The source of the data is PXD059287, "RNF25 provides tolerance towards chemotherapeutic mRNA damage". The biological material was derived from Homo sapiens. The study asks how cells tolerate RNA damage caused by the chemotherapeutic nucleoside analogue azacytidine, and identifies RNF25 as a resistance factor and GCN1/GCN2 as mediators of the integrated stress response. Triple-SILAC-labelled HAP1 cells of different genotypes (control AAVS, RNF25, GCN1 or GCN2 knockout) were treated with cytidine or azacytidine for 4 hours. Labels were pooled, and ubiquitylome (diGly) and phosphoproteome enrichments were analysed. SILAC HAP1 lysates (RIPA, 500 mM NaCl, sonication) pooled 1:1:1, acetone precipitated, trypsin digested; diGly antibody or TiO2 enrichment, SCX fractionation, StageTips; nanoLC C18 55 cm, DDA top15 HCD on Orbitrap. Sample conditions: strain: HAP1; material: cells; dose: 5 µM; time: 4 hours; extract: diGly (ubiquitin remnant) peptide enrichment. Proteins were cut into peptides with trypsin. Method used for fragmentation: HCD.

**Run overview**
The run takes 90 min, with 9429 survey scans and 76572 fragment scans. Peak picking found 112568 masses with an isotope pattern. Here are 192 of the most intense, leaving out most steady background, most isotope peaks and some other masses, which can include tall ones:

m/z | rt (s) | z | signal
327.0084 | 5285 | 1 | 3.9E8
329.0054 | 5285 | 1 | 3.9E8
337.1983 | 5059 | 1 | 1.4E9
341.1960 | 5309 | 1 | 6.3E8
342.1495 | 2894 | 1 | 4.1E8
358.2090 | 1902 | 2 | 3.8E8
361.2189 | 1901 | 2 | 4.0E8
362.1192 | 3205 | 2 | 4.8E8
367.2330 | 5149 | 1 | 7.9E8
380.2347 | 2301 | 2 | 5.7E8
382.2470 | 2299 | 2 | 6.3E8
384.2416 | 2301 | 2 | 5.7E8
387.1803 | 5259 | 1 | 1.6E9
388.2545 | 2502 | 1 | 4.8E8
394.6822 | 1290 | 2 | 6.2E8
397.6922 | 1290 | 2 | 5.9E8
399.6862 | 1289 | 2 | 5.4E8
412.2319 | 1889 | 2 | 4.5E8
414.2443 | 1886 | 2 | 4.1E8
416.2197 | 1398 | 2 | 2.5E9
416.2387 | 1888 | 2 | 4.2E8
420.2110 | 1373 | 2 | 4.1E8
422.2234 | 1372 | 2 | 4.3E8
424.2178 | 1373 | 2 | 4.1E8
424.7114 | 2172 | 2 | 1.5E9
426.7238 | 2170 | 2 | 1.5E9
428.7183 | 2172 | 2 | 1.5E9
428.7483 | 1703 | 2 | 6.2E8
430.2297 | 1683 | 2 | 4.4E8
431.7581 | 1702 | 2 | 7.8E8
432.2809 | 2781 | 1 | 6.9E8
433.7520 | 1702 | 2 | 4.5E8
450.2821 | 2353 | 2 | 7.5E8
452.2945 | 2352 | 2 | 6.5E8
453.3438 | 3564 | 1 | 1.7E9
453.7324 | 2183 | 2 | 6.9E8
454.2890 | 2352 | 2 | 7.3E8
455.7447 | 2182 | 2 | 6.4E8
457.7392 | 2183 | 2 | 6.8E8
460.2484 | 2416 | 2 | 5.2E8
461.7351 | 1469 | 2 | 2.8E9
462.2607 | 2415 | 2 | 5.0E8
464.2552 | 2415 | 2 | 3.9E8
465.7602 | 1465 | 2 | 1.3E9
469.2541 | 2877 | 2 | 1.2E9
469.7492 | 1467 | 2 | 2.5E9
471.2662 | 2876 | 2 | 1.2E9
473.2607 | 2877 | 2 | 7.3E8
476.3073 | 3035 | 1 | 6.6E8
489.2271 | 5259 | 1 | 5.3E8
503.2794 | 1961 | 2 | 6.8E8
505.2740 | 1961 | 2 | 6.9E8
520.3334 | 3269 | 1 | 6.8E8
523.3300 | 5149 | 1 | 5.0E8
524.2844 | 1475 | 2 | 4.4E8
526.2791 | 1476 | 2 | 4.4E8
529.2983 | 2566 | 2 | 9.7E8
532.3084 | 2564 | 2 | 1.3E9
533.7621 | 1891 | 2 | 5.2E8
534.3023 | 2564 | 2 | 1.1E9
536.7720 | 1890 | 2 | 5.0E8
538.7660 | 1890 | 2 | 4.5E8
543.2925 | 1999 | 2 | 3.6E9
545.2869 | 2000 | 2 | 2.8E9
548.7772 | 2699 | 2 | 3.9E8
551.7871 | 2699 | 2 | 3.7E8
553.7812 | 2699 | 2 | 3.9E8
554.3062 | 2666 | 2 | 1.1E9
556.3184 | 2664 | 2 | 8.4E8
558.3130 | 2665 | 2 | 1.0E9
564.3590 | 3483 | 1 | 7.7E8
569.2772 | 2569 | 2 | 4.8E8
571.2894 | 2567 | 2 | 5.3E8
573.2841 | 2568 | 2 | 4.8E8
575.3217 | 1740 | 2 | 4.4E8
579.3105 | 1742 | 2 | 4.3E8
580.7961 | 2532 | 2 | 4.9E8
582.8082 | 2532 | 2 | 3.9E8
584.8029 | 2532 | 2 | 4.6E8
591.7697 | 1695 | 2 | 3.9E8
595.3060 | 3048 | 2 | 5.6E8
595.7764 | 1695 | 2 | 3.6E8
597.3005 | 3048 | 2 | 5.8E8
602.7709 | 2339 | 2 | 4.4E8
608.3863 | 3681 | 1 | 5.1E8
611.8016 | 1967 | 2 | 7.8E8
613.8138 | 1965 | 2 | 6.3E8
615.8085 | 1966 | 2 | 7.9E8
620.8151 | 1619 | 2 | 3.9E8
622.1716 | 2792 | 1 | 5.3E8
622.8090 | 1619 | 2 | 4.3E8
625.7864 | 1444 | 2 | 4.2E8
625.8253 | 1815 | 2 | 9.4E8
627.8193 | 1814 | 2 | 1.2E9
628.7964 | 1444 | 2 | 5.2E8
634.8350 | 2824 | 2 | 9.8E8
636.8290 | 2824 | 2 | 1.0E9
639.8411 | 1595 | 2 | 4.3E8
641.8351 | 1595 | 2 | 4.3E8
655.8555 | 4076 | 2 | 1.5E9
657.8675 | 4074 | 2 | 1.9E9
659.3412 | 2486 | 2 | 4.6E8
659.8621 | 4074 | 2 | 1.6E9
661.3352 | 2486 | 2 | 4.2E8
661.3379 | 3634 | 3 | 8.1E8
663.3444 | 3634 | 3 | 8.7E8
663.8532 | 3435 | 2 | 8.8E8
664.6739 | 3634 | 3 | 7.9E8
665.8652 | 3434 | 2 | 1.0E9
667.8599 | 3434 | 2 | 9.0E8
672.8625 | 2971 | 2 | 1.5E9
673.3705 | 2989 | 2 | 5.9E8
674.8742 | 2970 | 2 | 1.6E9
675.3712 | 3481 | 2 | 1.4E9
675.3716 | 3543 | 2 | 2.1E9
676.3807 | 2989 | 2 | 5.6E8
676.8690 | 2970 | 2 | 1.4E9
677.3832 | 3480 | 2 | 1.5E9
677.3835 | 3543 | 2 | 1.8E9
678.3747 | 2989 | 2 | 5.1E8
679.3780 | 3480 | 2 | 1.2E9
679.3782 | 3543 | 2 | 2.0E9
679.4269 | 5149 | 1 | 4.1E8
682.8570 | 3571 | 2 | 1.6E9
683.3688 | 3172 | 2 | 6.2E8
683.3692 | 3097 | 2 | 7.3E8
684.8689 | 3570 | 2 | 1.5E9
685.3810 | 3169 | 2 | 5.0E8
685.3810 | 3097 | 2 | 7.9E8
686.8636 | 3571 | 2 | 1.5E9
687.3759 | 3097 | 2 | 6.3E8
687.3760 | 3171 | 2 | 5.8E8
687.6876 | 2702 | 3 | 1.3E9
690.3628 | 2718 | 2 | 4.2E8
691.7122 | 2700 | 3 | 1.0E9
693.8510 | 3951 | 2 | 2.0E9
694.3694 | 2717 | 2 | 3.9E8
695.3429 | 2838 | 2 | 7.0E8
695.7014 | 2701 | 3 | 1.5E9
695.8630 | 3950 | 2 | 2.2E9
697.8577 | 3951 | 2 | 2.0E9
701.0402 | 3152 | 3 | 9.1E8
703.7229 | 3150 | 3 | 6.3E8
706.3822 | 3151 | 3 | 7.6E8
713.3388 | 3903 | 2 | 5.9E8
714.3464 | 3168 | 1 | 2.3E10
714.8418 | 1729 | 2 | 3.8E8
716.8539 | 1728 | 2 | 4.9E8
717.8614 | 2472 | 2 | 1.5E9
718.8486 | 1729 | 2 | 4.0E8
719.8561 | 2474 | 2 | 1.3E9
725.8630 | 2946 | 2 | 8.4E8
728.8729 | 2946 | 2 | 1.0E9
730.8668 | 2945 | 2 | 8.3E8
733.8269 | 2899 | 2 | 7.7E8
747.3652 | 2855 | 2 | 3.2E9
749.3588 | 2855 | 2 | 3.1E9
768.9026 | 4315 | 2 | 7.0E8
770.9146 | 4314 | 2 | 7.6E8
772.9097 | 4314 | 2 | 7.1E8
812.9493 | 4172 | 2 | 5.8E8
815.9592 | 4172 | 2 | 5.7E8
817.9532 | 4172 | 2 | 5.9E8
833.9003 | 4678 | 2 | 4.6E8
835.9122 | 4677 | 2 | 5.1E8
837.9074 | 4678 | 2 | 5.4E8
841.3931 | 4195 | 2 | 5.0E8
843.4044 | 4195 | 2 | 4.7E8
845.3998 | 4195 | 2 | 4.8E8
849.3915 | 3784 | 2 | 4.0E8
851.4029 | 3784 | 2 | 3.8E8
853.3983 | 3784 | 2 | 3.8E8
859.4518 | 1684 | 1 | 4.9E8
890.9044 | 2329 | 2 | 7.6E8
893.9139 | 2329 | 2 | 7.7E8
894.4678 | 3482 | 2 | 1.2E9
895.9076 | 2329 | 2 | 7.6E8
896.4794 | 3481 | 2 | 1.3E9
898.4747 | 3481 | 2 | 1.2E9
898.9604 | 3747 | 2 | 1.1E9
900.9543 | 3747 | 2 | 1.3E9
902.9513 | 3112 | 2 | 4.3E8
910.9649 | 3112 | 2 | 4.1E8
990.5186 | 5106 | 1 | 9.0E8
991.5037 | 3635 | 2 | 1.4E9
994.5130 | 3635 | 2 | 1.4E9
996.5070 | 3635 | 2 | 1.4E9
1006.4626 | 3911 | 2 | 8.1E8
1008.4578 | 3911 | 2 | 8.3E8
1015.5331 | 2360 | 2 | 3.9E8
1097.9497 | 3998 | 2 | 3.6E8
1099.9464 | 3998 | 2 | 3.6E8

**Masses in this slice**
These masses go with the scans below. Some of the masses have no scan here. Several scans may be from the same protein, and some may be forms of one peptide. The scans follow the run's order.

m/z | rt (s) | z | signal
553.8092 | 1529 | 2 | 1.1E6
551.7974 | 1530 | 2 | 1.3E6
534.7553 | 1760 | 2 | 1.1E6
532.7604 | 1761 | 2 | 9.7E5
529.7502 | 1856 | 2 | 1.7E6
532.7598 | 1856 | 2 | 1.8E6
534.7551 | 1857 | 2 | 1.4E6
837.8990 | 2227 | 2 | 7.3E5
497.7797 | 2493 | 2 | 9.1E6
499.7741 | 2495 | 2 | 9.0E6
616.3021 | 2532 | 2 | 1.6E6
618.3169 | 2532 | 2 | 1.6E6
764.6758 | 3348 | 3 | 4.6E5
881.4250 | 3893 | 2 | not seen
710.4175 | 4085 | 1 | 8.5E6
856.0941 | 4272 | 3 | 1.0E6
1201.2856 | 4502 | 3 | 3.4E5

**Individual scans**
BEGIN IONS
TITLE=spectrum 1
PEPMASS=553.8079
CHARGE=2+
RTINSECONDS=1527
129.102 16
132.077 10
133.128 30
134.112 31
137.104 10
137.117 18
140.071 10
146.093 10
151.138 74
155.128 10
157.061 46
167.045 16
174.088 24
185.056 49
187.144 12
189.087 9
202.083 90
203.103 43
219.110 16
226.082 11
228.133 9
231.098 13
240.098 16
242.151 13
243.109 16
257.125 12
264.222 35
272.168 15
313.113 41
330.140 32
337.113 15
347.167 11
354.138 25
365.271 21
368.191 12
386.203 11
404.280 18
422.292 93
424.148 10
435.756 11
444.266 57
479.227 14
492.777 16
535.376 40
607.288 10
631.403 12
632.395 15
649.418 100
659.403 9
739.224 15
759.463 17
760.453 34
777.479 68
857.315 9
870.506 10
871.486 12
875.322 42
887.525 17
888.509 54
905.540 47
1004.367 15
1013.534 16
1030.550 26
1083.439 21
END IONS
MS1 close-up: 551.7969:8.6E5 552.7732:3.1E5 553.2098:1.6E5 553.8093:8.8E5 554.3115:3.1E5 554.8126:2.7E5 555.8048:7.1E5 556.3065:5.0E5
Annotation:
151.138 y1
264.222 y2
365.271 y3
422.292 y4
535.376 y5
649.418 y6
777.479 y7
905.540 y8
202.083 b2
330.140 b3
133.128 y1-H2O
134.112 y1-NH3
404.280 y4-H2O
631.403 y6-H2O
632.395 y6-NH3
759.463 y7-H2O
760.453 y7-NH3
887.525 y8-H2O
888.509 y8-NH3
444.266 y8-H2O++
185.056 b2-NH3
313.113 b3-NH3
174.088 a2
228.133 internal NL
243.109 internal NQ
257.125 internal QQ
386.203 internal NLGT
Best candidate: SNQQNLGTIK[Label:2H(4)]
ID confidence: firm
Competing matches: none found
Source protein: Ribonucleoside-diphosphate reductase large subunit (RRM1, P23921)

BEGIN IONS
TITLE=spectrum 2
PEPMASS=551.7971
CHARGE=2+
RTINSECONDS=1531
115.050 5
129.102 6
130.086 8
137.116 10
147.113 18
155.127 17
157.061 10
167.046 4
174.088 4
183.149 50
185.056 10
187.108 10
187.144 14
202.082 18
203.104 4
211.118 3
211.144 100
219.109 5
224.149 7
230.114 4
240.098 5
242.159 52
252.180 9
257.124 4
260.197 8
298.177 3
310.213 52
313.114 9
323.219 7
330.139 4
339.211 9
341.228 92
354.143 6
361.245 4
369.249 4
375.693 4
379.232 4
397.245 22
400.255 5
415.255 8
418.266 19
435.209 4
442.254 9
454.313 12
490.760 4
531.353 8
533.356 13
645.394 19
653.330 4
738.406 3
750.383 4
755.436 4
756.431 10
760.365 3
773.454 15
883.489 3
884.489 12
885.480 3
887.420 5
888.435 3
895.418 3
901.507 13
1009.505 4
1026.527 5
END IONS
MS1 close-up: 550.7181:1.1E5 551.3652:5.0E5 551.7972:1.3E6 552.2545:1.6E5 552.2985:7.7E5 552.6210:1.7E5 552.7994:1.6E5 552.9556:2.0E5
Against scan 1, the neutral mass is about 4.02 Da lighter. Recurring here: scan 1's b2 and b3. Moved by the same mass: scan 1's y1 to 147.113, y2 to 260.197, y3 to 361.245, y4 to 418.266, y5 to 531.353.
Annotation:
147.113 y1
260.197 y2
361.245 y3
418.266 y4
531.353 y5
645.394 y6
773.454 y7
901.507 y8
202.082 b2
330.139 b3
129.102 y1-H2O
130.086 y1-NH3
400.255 y4-H2O
755.436 y7-H2O
756.431 y7-NH3
884.489 y8-NH3
442.254 y8-H2O++
185.056 b2-NH3
313.114 b3-NH3
174.088 a2
Best candidate: SNQQNLGTIK
ID confidence: firm
Competing matches: none found
Source protein: Ribonucleoside-diphosphate reductase large subunit (RRM1, P23921)

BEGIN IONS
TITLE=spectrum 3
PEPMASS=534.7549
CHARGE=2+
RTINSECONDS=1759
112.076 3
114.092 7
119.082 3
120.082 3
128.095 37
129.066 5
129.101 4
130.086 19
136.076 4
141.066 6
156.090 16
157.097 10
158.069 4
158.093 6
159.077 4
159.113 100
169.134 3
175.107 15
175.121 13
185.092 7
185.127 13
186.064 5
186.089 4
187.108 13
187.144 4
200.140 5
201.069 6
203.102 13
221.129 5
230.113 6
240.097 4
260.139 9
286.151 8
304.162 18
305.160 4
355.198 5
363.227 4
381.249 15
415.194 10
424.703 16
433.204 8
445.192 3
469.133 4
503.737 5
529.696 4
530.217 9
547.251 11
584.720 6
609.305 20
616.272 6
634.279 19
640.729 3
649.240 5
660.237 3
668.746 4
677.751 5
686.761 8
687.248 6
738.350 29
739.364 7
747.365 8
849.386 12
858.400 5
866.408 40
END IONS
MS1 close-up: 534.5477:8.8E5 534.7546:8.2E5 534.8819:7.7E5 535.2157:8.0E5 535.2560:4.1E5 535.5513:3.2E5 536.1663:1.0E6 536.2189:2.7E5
Annotation:
185.127 y1
381.249 y3
609.305 y4
305.160 y4++
738.350 y5
866.408 y6
203.102 b2
849.386 y6-NH3
424.703 y6-H2O++
185.092 b2-H2O
175.107 a2
Best candidate: TTQEC[+125.0477]PVR[+10.0083]
ID confidence: fair
Competing matches: none found
Source protein: Protein WWC2 (WWC2, Q6AWC2), if the peptide is right

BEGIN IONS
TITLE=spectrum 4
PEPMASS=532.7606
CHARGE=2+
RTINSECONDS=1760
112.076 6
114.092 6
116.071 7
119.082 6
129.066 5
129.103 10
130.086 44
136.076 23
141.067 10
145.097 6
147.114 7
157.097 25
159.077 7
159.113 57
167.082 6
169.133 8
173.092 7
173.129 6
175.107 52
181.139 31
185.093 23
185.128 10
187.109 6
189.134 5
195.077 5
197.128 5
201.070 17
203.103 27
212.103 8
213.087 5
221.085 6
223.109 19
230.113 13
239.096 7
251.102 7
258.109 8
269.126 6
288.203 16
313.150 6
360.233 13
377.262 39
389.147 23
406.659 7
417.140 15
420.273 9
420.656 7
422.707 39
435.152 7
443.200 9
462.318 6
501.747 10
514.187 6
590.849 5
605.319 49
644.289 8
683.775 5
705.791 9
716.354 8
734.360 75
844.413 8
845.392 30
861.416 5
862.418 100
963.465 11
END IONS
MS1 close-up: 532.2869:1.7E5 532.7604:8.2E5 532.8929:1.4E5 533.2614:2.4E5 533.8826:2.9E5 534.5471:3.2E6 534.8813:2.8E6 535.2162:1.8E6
Annotation:
181.139 y1
377.262 y3
605.319 y4
734.360 y5
862.418 y6
963.465 y7
203.103 b2
360.233 y3-NH3
716.354 y5-H2O
844.413 y6-H2O
845.392 y6-NH3
422.707 y6-H2O++
185.093 b2-H2O
313.150 b3-H2O
175.107 a2
169.133 internal PV-CO
197.128 internal PV
212.103 internal TQ-H2O
230.113 internal TQ
258.109 internal QE
Best candidate: TTQEC[+125.0477]PVR[+6.0201]
ID confidence: good
Competing matches: none found
Source protein: Protein WWC2 (WWC2, Q6AWC2)

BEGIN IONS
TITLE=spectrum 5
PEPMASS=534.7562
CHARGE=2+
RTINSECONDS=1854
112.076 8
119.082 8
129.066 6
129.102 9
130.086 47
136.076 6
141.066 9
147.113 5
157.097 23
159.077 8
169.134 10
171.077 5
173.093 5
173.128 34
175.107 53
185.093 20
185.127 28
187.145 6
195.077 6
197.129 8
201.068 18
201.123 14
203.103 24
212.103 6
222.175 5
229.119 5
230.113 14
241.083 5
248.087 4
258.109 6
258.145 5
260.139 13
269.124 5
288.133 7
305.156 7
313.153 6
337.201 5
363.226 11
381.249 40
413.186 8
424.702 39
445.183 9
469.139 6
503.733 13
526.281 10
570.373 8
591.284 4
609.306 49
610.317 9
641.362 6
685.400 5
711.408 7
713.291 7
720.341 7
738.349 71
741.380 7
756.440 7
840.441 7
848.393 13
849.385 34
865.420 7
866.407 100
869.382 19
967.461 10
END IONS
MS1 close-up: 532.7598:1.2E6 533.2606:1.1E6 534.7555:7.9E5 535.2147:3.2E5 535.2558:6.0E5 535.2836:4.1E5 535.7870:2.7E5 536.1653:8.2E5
Compared with scan 4, the neutral mass is about 3.99 Da heavier. The peaks in common include scan 4's b2. Shifted by that mass: that scan's y1 to 185.127, y3 to 381.249, y4 to 609.306, y5 to 738.349, y6 to 866.407.
Annotation:
185.127 y1
381.249 y3
609.306 y4
305.156 y4++
738.349 y5
866.407 y6
967.461 y7
203.103 b2
720.341 y5-H2O
848.393 y6-H2O
849.385 y6-NH3
424.702 y6-H2O++
185.093 b2-H2O
313.153 b3-H2O
175.107 a2
169.134 internal PV-CO
197.129 internal PV
212.103 internal TQ-H2O
230.113 internal TQ
258.109 internal QE
Best candidate: TTQEC[+125.0477]PVR[+10.0083]
ID confidence: good
Competing matches: none found
Source protein: Protein WWC2 (WWC2, Q6AWC2)

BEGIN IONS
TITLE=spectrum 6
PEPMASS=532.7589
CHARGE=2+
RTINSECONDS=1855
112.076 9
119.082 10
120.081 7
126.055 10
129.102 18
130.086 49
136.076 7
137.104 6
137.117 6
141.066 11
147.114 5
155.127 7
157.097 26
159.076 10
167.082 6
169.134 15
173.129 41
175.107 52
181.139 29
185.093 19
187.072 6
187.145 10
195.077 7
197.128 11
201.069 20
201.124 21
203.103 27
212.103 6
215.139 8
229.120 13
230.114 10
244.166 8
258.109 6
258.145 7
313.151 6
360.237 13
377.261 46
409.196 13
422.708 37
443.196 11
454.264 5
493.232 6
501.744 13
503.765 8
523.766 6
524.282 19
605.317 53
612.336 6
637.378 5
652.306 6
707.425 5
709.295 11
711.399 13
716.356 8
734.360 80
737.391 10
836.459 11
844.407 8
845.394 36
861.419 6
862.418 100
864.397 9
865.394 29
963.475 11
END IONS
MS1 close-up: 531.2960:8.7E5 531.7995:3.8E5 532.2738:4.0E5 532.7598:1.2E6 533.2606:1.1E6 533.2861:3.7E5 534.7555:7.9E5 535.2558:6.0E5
Same precursor as scan 4, but 2 min later. Shared peaks include that scan's b2, y1, y3, y4, y5, y6 and y7.
Annotation:
181.139 y1
377.261 y3
605.317 y4
734.360 y5
862.418 y6
963.475 y7
203.103 b2
360.237 y3-NH3
716.356 y5-H2O
844.407 y6-H2O
845.394 y6-NH3
422.708 y6-H2O++
185.093 b2-H2O
313.151 b3-H2O
175.107 a2
169.134 internal PV-CO
197.128 internal PV
212.103 internal TQ-H2O
230.114 internal TQ
258.109 internal QE
Best candidate: TTQEC[+125.0477]PVR[+6.0201]
ID confidence: good
Competing matches: none found
Source protein: Protein WWC2 (WWC2, Q6AWC2)

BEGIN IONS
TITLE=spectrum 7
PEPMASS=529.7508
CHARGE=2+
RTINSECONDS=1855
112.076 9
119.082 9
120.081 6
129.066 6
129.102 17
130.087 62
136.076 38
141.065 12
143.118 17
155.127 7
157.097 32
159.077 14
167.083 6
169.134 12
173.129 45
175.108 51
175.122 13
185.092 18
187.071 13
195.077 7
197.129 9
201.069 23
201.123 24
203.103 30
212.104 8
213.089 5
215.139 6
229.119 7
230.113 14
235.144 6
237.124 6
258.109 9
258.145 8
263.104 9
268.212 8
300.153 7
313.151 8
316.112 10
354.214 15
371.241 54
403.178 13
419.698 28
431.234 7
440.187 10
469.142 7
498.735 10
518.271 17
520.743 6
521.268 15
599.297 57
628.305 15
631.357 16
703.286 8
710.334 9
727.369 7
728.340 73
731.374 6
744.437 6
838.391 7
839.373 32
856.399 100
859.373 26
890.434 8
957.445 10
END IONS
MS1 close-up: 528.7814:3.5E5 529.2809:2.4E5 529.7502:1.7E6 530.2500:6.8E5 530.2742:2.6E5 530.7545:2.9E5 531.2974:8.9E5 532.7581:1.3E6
Compared with scan 6, the neutral mass is about 6.02 Da lighter. The peaks in common include scan 6's b2. Shifted by that mass: that scan's y3 to 371.241, y4 to 599.297, y5 to 728.340, y6 to 856.399, y7 to 957.445.
Annotation:
371.241 y3
599.297 y4
300.153 y4++
728.340 y5
856.399 y6
957.445 y7
203.103 b2
354.214 y3-NH3
710.334 y5-H2O
838.391 y6-H2O
839.373 y6-NH3
419.698 y6-H2O++
185.092 b2-H2O
313.151 b3-H2O
175.108 a2
520.743 precursor-H2O++
169.134 internal PV-CO
197.129 internal PV
212.104 internal TQ-H2O
230.113 internal TQ
258.109 internal QE
Best candidate: TTQEC[+125.0477]PVR
ID confidence: good
Competing matches: none found
Source protein: Protein WWC2 (WWC2, Q6AWC2)

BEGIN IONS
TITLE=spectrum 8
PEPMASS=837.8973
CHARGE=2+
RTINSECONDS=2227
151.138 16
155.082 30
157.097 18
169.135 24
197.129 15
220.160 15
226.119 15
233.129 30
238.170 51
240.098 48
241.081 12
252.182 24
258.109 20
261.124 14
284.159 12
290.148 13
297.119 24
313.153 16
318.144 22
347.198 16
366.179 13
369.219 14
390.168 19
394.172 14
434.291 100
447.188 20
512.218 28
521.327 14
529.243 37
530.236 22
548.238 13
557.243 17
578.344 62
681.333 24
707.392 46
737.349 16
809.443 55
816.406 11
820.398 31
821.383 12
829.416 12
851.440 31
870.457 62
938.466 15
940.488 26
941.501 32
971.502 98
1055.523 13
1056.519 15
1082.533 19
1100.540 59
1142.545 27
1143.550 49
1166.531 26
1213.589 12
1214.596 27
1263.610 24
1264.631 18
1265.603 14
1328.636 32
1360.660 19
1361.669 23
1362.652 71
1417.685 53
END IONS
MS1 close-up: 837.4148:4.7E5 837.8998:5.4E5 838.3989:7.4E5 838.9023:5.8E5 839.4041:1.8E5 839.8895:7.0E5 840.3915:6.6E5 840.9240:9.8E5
Annotation:
151.138 y1
238.170 y2
434.291 y4
521.327 y5
578.344 y6
707.392 y7
870.457 y8
971.502 y9
1100.540 y10
1263.610 y11
1360.660 y12
1417.685 y13
258.109 b2
220.160 y2-H2O
1082.533 y10-H2O
240.098 b2-H2O
241.081 b2-NH3
297.119 b3-H2O
394.172 b4-H2O
557.243 b5-H2O
155.082 internal GP
169.135 internal PV-CO
197.129 internal PV
233.129 internal PY-CO
261.124 internal PY
318.144 internal GPY
390.168 internal PYE
447.188 internal GPYE
1361.669 y12 isotope
Best candidate: EQGPYETYEGSPVSK[Label:2H(4)]
ID confidence: firm
Competing matches: none found
Source protein: Ribonucleoside-diphosphate reductase large subunit (RRM1, P23921)

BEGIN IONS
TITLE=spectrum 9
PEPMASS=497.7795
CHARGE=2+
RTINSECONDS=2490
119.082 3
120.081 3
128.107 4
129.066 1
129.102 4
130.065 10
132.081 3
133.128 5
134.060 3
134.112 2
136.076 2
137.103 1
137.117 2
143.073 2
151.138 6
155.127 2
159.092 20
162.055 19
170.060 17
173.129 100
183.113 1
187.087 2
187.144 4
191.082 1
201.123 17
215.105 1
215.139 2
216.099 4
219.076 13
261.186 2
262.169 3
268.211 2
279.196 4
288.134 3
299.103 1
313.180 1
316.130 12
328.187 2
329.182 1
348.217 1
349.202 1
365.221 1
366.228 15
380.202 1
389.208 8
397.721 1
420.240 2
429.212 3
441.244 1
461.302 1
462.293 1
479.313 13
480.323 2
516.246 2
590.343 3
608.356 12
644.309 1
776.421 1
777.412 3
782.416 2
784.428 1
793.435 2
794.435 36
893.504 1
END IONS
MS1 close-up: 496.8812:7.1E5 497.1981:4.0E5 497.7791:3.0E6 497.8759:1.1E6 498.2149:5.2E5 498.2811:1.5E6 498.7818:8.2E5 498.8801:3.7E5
Annotation:
151.138 y1
279.196 y2
366.228 y3
479.313 y4
608.356 y5
794.435 y6
397.721 y6++
893.504 y7
201.123 b2
516.246 b4
133.128 y1-H2O
134.112 y1-NH3
261.186 y2-H2O
262.169 y2-NH3
348.217 y3-H2O
349.202 y3-NH3
461.302 y4-H2O
590.343 y5-H2O
776.421 y6-H2O
777.412 y6-NH3
389.208 y6-NH3++
183.113 b2-H2O
173.129 a2
216.099 internal SQ
288.134 internal WE-CO
316.130 internal WE
329.182 internal ISQ
429.212 internal WEI
159.092 imm(W)
Best candidate: TVWEISQK[Label:2H(4)]
ID confidence: firm
Competing matches: none found
Source protein: Ribonucleoside-diphosphate reductase large subunit (RRM1, P23921)

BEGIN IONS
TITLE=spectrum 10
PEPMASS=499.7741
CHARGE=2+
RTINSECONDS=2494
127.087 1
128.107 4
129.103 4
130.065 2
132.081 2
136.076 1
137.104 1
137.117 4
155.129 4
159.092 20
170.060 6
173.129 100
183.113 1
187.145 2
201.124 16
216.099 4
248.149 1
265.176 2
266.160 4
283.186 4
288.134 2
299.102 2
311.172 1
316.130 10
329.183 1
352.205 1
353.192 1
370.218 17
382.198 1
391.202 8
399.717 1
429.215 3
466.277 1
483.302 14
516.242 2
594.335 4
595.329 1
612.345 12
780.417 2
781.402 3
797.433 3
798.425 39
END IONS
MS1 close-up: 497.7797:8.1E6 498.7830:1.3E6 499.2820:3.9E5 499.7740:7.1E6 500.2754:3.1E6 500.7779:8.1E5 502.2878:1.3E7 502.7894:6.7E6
Against scan 9, this peptide measures about 3.99 Da heavier. Recurring here: scan 9's b2 and b4. Moved by the same mass: scan 9's y1 to 155.129, y2 to 283.186, y3 to 370.218, y4 to 483.302, y5 to 612.345.
Annotation:
155.129 y1
283.186 y2
370.218 y3
483.302 y4
612.345 y5
798.425 y6
399.717 y6++
201.124 b2
516.242 b4
137.117 y1-H2O
265.176 y2-H2O
266.160 y2-NH3
352.205 y3-H2O
353.192 y3-NH3
466.277 y4-NH3
594.335 y5-H2O
780.417 y6-H2O
781.402 y6-NH3
391.202 y6-NH3++
183.113 b2-H2O
173.129 a2
216.099 internal SQ
288.134 internal WE-CO
311.172 internal ISQ-H2O
316.130 internal WE
329.183 internal ISQ
429.215 internal WEI
159.092 imm(W)
Best candidate: TVWEISQK[Label:13C(6)15N(2)]
ID confidence: firm
Competing matches: none found
Source protein: Ribonucleoside-diphosphate reductase large subunit (RRM1, P23921)

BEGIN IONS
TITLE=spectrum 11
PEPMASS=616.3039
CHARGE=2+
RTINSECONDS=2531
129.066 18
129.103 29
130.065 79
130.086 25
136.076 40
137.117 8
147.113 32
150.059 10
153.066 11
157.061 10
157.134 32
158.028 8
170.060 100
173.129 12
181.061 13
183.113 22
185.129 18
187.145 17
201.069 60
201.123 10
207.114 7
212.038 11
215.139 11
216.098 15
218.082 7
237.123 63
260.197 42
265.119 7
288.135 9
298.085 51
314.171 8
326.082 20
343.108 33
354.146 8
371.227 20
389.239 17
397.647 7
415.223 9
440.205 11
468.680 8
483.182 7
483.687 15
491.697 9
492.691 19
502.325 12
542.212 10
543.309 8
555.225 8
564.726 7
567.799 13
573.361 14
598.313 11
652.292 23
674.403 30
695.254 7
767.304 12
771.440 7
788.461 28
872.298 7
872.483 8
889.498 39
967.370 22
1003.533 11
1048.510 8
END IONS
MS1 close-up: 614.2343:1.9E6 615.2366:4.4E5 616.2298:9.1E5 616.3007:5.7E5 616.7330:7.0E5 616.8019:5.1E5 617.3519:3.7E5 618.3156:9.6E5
Annotation:
147.113 y1
260.197 y2
389.239 y3
502.325 y4
573.361 y5
674.403 y6
788.461 y7
889.498 y8
1003.533 y9
343.108 b2
129.103 y1-H2O
130.086 y1-NH3
371.227 y3-H2O
872.483 y8-NH3
326.082 b2-NH3
201.069 a1
314.171 internal AIE
Best candidate: C[+125.0477]NTNTAIELK
ID confidence: good
Competing matches: none found
Source protein: Histone acetyltransferase type B catalytic subunit (HAT1, O14929)

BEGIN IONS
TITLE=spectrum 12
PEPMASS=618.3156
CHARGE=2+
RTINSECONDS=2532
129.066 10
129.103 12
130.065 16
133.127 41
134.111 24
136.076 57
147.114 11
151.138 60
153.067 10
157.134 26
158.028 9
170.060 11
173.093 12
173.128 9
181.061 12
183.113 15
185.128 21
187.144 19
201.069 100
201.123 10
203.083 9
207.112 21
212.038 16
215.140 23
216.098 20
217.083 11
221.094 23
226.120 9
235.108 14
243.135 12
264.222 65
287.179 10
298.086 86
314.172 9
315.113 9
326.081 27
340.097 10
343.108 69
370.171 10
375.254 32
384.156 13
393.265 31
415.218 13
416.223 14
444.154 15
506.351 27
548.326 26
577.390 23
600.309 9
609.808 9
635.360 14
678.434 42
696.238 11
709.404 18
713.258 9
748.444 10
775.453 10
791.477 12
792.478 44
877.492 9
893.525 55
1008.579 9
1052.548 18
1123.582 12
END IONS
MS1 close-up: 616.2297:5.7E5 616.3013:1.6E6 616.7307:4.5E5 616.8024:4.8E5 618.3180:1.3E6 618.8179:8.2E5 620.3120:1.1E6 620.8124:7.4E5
Against scan 11, the neutral mass is about 4.02 Da heavier. The peaks in common include scan 11's b2. Shifted by that mass: that scan's y1 to 151.138, y2 to 264.222, y3 to 393.265, y4 to 506.351, y5 to 577.390.
Annotation:
151.138 y1
264.222 y2
393.265 y3
506.351 y4
577.390 y5
678.434 y6
792.478 y7
893.525 y8
343.108 b2
444.154 b3
133.127 y1-H2O
134.111 y1-NH3
375.254 y3-H2O
775.453 y7-NH3
326.081 b2-NH3
713.258 b6-NH3
201.069 a1
315.113 a2
609.808 precursor-NH3++
157.134 internal AI-CO
173.093 internal TA
185.128 internal AI
215.140 internal IE-CO
216.098 internal NT
243.135 internal IE
314.172 internal AIE
415.218 internal TAIE
Best candidate: C[+125.0477]NTNTAIELK[+4.0251]
ID confidence: good
Competing matches: none found
Source protein: Histone acetyltransferase type B catalytic subunit (HAT1, O14929)

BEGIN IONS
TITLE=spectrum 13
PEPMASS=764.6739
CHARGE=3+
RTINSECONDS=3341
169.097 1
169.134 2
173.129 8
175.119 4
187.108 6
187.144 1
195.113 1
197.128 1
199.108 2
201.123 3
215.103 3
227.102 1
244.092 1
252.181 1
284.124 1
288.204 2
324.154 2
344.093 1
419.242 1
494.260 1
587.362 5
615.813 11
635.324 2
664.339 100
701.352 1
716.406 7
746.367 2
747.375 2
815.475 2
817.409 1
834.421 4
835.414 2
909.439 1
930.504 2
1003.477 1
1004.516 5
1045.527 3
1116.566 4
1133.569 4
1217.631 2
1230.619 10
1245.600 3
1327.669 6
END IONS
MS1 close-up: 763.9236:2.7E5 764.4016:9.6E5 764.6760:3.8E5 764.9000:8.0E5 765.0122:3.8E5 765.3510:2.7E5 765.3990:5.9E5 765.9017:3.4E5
Annotation:
175.119 y1
288.204 y2
587.362 y4
716.406 y5
815.475 y6
930.504 y7
1045.527 y8
1116.566 y9
1245.600 y10
215.103 b2
187.108 a2
244.092 internal EN
344.093 internal DC[+125.0477]
Best candidate: VDENFDC[+125.0477]VEADDVEGK[+114.0429]IR
ID confidence: good
Competing matches: none found
Source protein: Histone acetyltransferase type B catalytic subunit (HAT1, O14929)
Likely co-fragmented peptide: SIPPEGLAQSELMR, charge 2, m/z 764.40; its peaks: b2 201.123, y3 419.242, y5 635.324, y7 834.421, y9 1004.516, y10 1133.569, y11 1230.619, y12 1327.669

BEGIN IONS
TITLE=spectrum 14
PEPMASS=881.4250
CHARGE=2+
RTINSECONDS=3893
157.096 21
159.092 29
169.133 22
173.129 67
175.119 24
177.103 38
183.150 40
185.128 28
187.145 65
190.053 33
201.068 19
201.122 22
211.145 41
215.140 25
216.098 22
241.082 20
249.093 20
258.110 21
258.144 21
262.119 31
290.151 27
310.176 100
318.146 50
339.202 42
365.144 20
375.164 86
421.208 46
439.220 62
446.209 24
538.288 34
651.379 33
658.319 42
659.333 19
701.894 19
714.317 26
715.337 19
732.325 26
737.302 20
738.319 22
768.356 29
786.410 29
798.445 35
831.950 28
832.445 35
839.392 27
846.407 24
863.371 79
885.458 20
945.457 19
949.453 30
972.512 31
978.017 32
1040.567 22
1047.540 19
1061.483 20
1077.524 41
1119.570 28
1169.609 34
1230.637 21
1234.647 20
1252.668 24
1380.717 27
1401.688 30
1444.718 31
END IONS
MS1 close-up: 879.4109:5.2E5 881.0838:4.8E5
Annotation:
310.176 y2
439.220 y3
538.288 y4
651.379 y5
798.445 y6
1040.567 y7
1169.609 y8
1444.718 y11
318.146 b3
375.164 b4
446.209 b5
421.208 y3-H2O
1252.668 y9-CH4SO
1380.717 y11-CH4SO
290.151 a3
262.119 internal GFG
Best candidate: [Acetyl]-AGFGAM[Oxidation]EK[GG]FLVEYK
ID confidence: good
Competing matches: none found
Source protein: Histone acetyltransferase type B catalytic subunit (HAT1, O14929)

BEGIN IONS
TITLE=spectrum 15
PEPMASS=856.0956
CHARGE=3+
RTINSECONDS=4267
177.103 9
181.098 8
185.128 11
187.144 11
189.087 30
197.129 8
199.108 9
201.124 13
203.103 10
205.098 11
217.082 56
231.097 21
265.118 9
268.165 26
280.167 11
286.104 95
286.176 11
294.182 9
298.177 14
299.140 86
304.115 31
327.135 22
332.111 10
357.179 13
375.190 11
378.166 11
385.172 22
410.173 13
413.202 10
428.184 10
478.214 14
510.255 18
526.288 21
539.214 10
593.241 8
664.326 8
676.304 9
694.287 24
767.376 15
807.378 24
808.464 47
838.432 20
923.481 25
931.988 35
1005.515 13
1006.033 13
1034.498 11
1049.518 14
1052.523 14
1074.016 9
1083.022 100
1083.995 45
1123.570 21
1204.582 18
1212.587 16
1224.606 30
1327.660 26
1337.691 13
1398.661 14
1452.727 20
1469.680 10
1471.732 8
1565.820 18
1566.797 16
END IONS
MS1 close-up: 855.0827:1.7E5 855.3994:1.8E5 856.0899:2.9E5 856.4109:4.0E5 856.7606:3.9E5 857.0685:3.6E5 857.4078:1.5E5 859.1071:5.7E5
Annotation:
808.464 y7
923.481 y8
1052.523 y9
1123.570 y10
1224.606 y11
1337.691 y12
1452.727 y13
1565.820 y14
931.988 y17++
1005.515 y18++
327.135 b2
428.184 b3
1034.498 y9-H2O
410.173 b3-H2O
539.214 b4-H2O
299.140 a2
268.165 internal ITA-H2O
280.167 internal PTV-H2O
286.176 internal ITA
298.177 internal PTV
378.166 internal TEF
526.288 internal PTVLD
Best candidate: YYTEFPTVLDITAEDPSKSYVK
ID confidence: firm
Competing matches: none found
Source protein: Histone acetyltransferase type B catalytic subunit (HAT1, O14929)

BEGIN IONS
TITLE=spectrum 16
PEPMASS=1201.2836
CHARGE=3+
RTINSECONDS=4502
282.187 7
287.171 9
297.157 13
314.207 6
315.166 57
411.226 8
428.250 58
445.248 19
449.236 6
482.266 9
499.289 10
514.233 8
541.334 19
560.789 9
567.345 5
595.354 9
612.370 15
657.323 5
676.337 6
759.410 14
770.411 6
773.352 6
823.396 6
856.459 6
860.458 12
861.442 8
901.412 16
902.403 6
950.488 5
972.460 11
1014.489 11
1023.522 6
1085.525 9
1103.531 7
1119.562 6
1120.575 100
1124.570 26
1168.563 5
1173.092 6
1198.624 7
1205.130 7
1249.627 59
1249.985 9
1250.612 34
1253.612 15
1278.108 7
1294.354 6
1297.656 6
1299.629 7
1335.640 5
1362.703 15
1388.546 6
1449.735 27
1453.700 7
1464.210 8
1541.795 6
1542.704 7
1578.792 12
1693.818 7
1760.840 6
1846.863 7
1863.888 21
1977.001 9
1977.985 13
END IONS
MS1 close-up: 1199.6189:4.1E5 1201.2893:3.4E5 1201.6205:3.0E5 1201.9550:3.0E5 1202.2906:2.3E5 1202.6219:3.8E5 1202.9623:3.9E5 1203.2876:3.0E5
Annotation:
282.187 y2
445.248 y3
759.410 y6
860.458 y7
1023.522 y8
1120.575 y9
560.789 y9++
1249.627 y10
1362.703 y11
1449.735 y12
1578.792 y13
1863.888 y16
315.166 b3
428.250 b4
541.334 b5
612.370 b6
856.459 b8
1846.863 y16-NH3
297.157 b3-H2O
411.226 b4-NH3
287.171 a3
314.207 internal SLL
514.233 internal PM[Oxidation]PTA
Best candidate: NSLLIAPM[Oxidation]PTASTAQILGNNESIEPYTSNIYTR[Label:13C(6)]
ID confidence: firm
Competing matches: none found
Source protein: Ribonucleoside-diphosphate reductase large subunit (RRM1, P23921)

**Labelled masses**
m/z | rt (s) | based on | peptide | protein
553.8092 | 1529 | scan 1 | SNQQNLGTIK[Label:2H(4)] | RRM1
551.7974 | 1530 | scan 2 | SNQQNLGTIK | RRM1
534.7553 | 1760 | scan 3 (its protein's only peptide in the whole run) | TTQEC[+125.0477]PVR[+10.0083] (uncertain) | WWC2, if the peptide is right (rests on one peptide)
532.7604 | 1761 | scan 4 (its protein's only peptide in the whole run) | TTQEC[+125.0477]PVR[+6.0201] | WWC2 (rests on one peptide)
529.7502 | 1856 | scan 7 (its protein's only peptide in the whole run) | TTQEC[+125.0477]PVR | WWC2 (rests on one peptide)
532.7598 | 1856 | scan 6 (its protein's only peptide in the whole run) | TTQEC[+125.0477]PVR[+6.0201] | WWC2 (rests on one peptide)
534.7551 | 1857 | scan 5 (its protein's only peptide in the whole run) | TTQEC[+125.0477]PVR[+10.0083] | WWC2 (rests on one peptide)
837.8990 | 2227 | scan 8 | EQGPYETYEGSPVSK[Label:2H(4)] | RRM1
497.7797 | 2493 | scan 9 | TVWEISQK[Label:2H(4)] | RRM1
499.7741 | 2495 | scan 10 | TVWEISQK[Label:13C(6)15N(2)] | RRM1
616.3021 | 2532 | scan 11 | C[+125.0477]NTNTAIELK | HAT1
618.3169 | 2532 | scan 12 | C[+125.0477]NTNTAIELK[+4.0251] | HAT1
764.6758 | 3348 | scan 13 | VDENFDC[+125.0477]VEADDVEGK[+114.0429]IR | HAT1
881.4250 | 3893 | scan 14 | [Acetyl]-AGFGAM[Oxidation]EK[GG]FLVEYK | HAT1
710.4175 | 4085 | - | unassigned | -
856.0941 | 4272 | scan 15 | YYTEFPTVLDITAEDPSKSYVK | HAT1
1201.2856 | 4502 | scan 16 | NSLLIAPM[Oxidation]PTASTAQILGNNESIEPYTSNIYTR[Label:13C(6)] | RRM1

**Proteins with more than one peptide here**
- Scans 1, 2, 8, 9, 10 and 16: 4 peptides of Ribonucleoside-diphosphate reductase large subunit (RRM1, P23921). These scans cover residues 415-424, 549-563, 595-627 and 682-689 of its 792 residues.
- Scans 11, 12, 13, 14 and 15: 4 peptides of Histone acetyltransferase type B catalytic subunit (HAT1, O14929). These scans cover residues 2-15, 27-36, 95-112 and 263-284 of its 419 residues.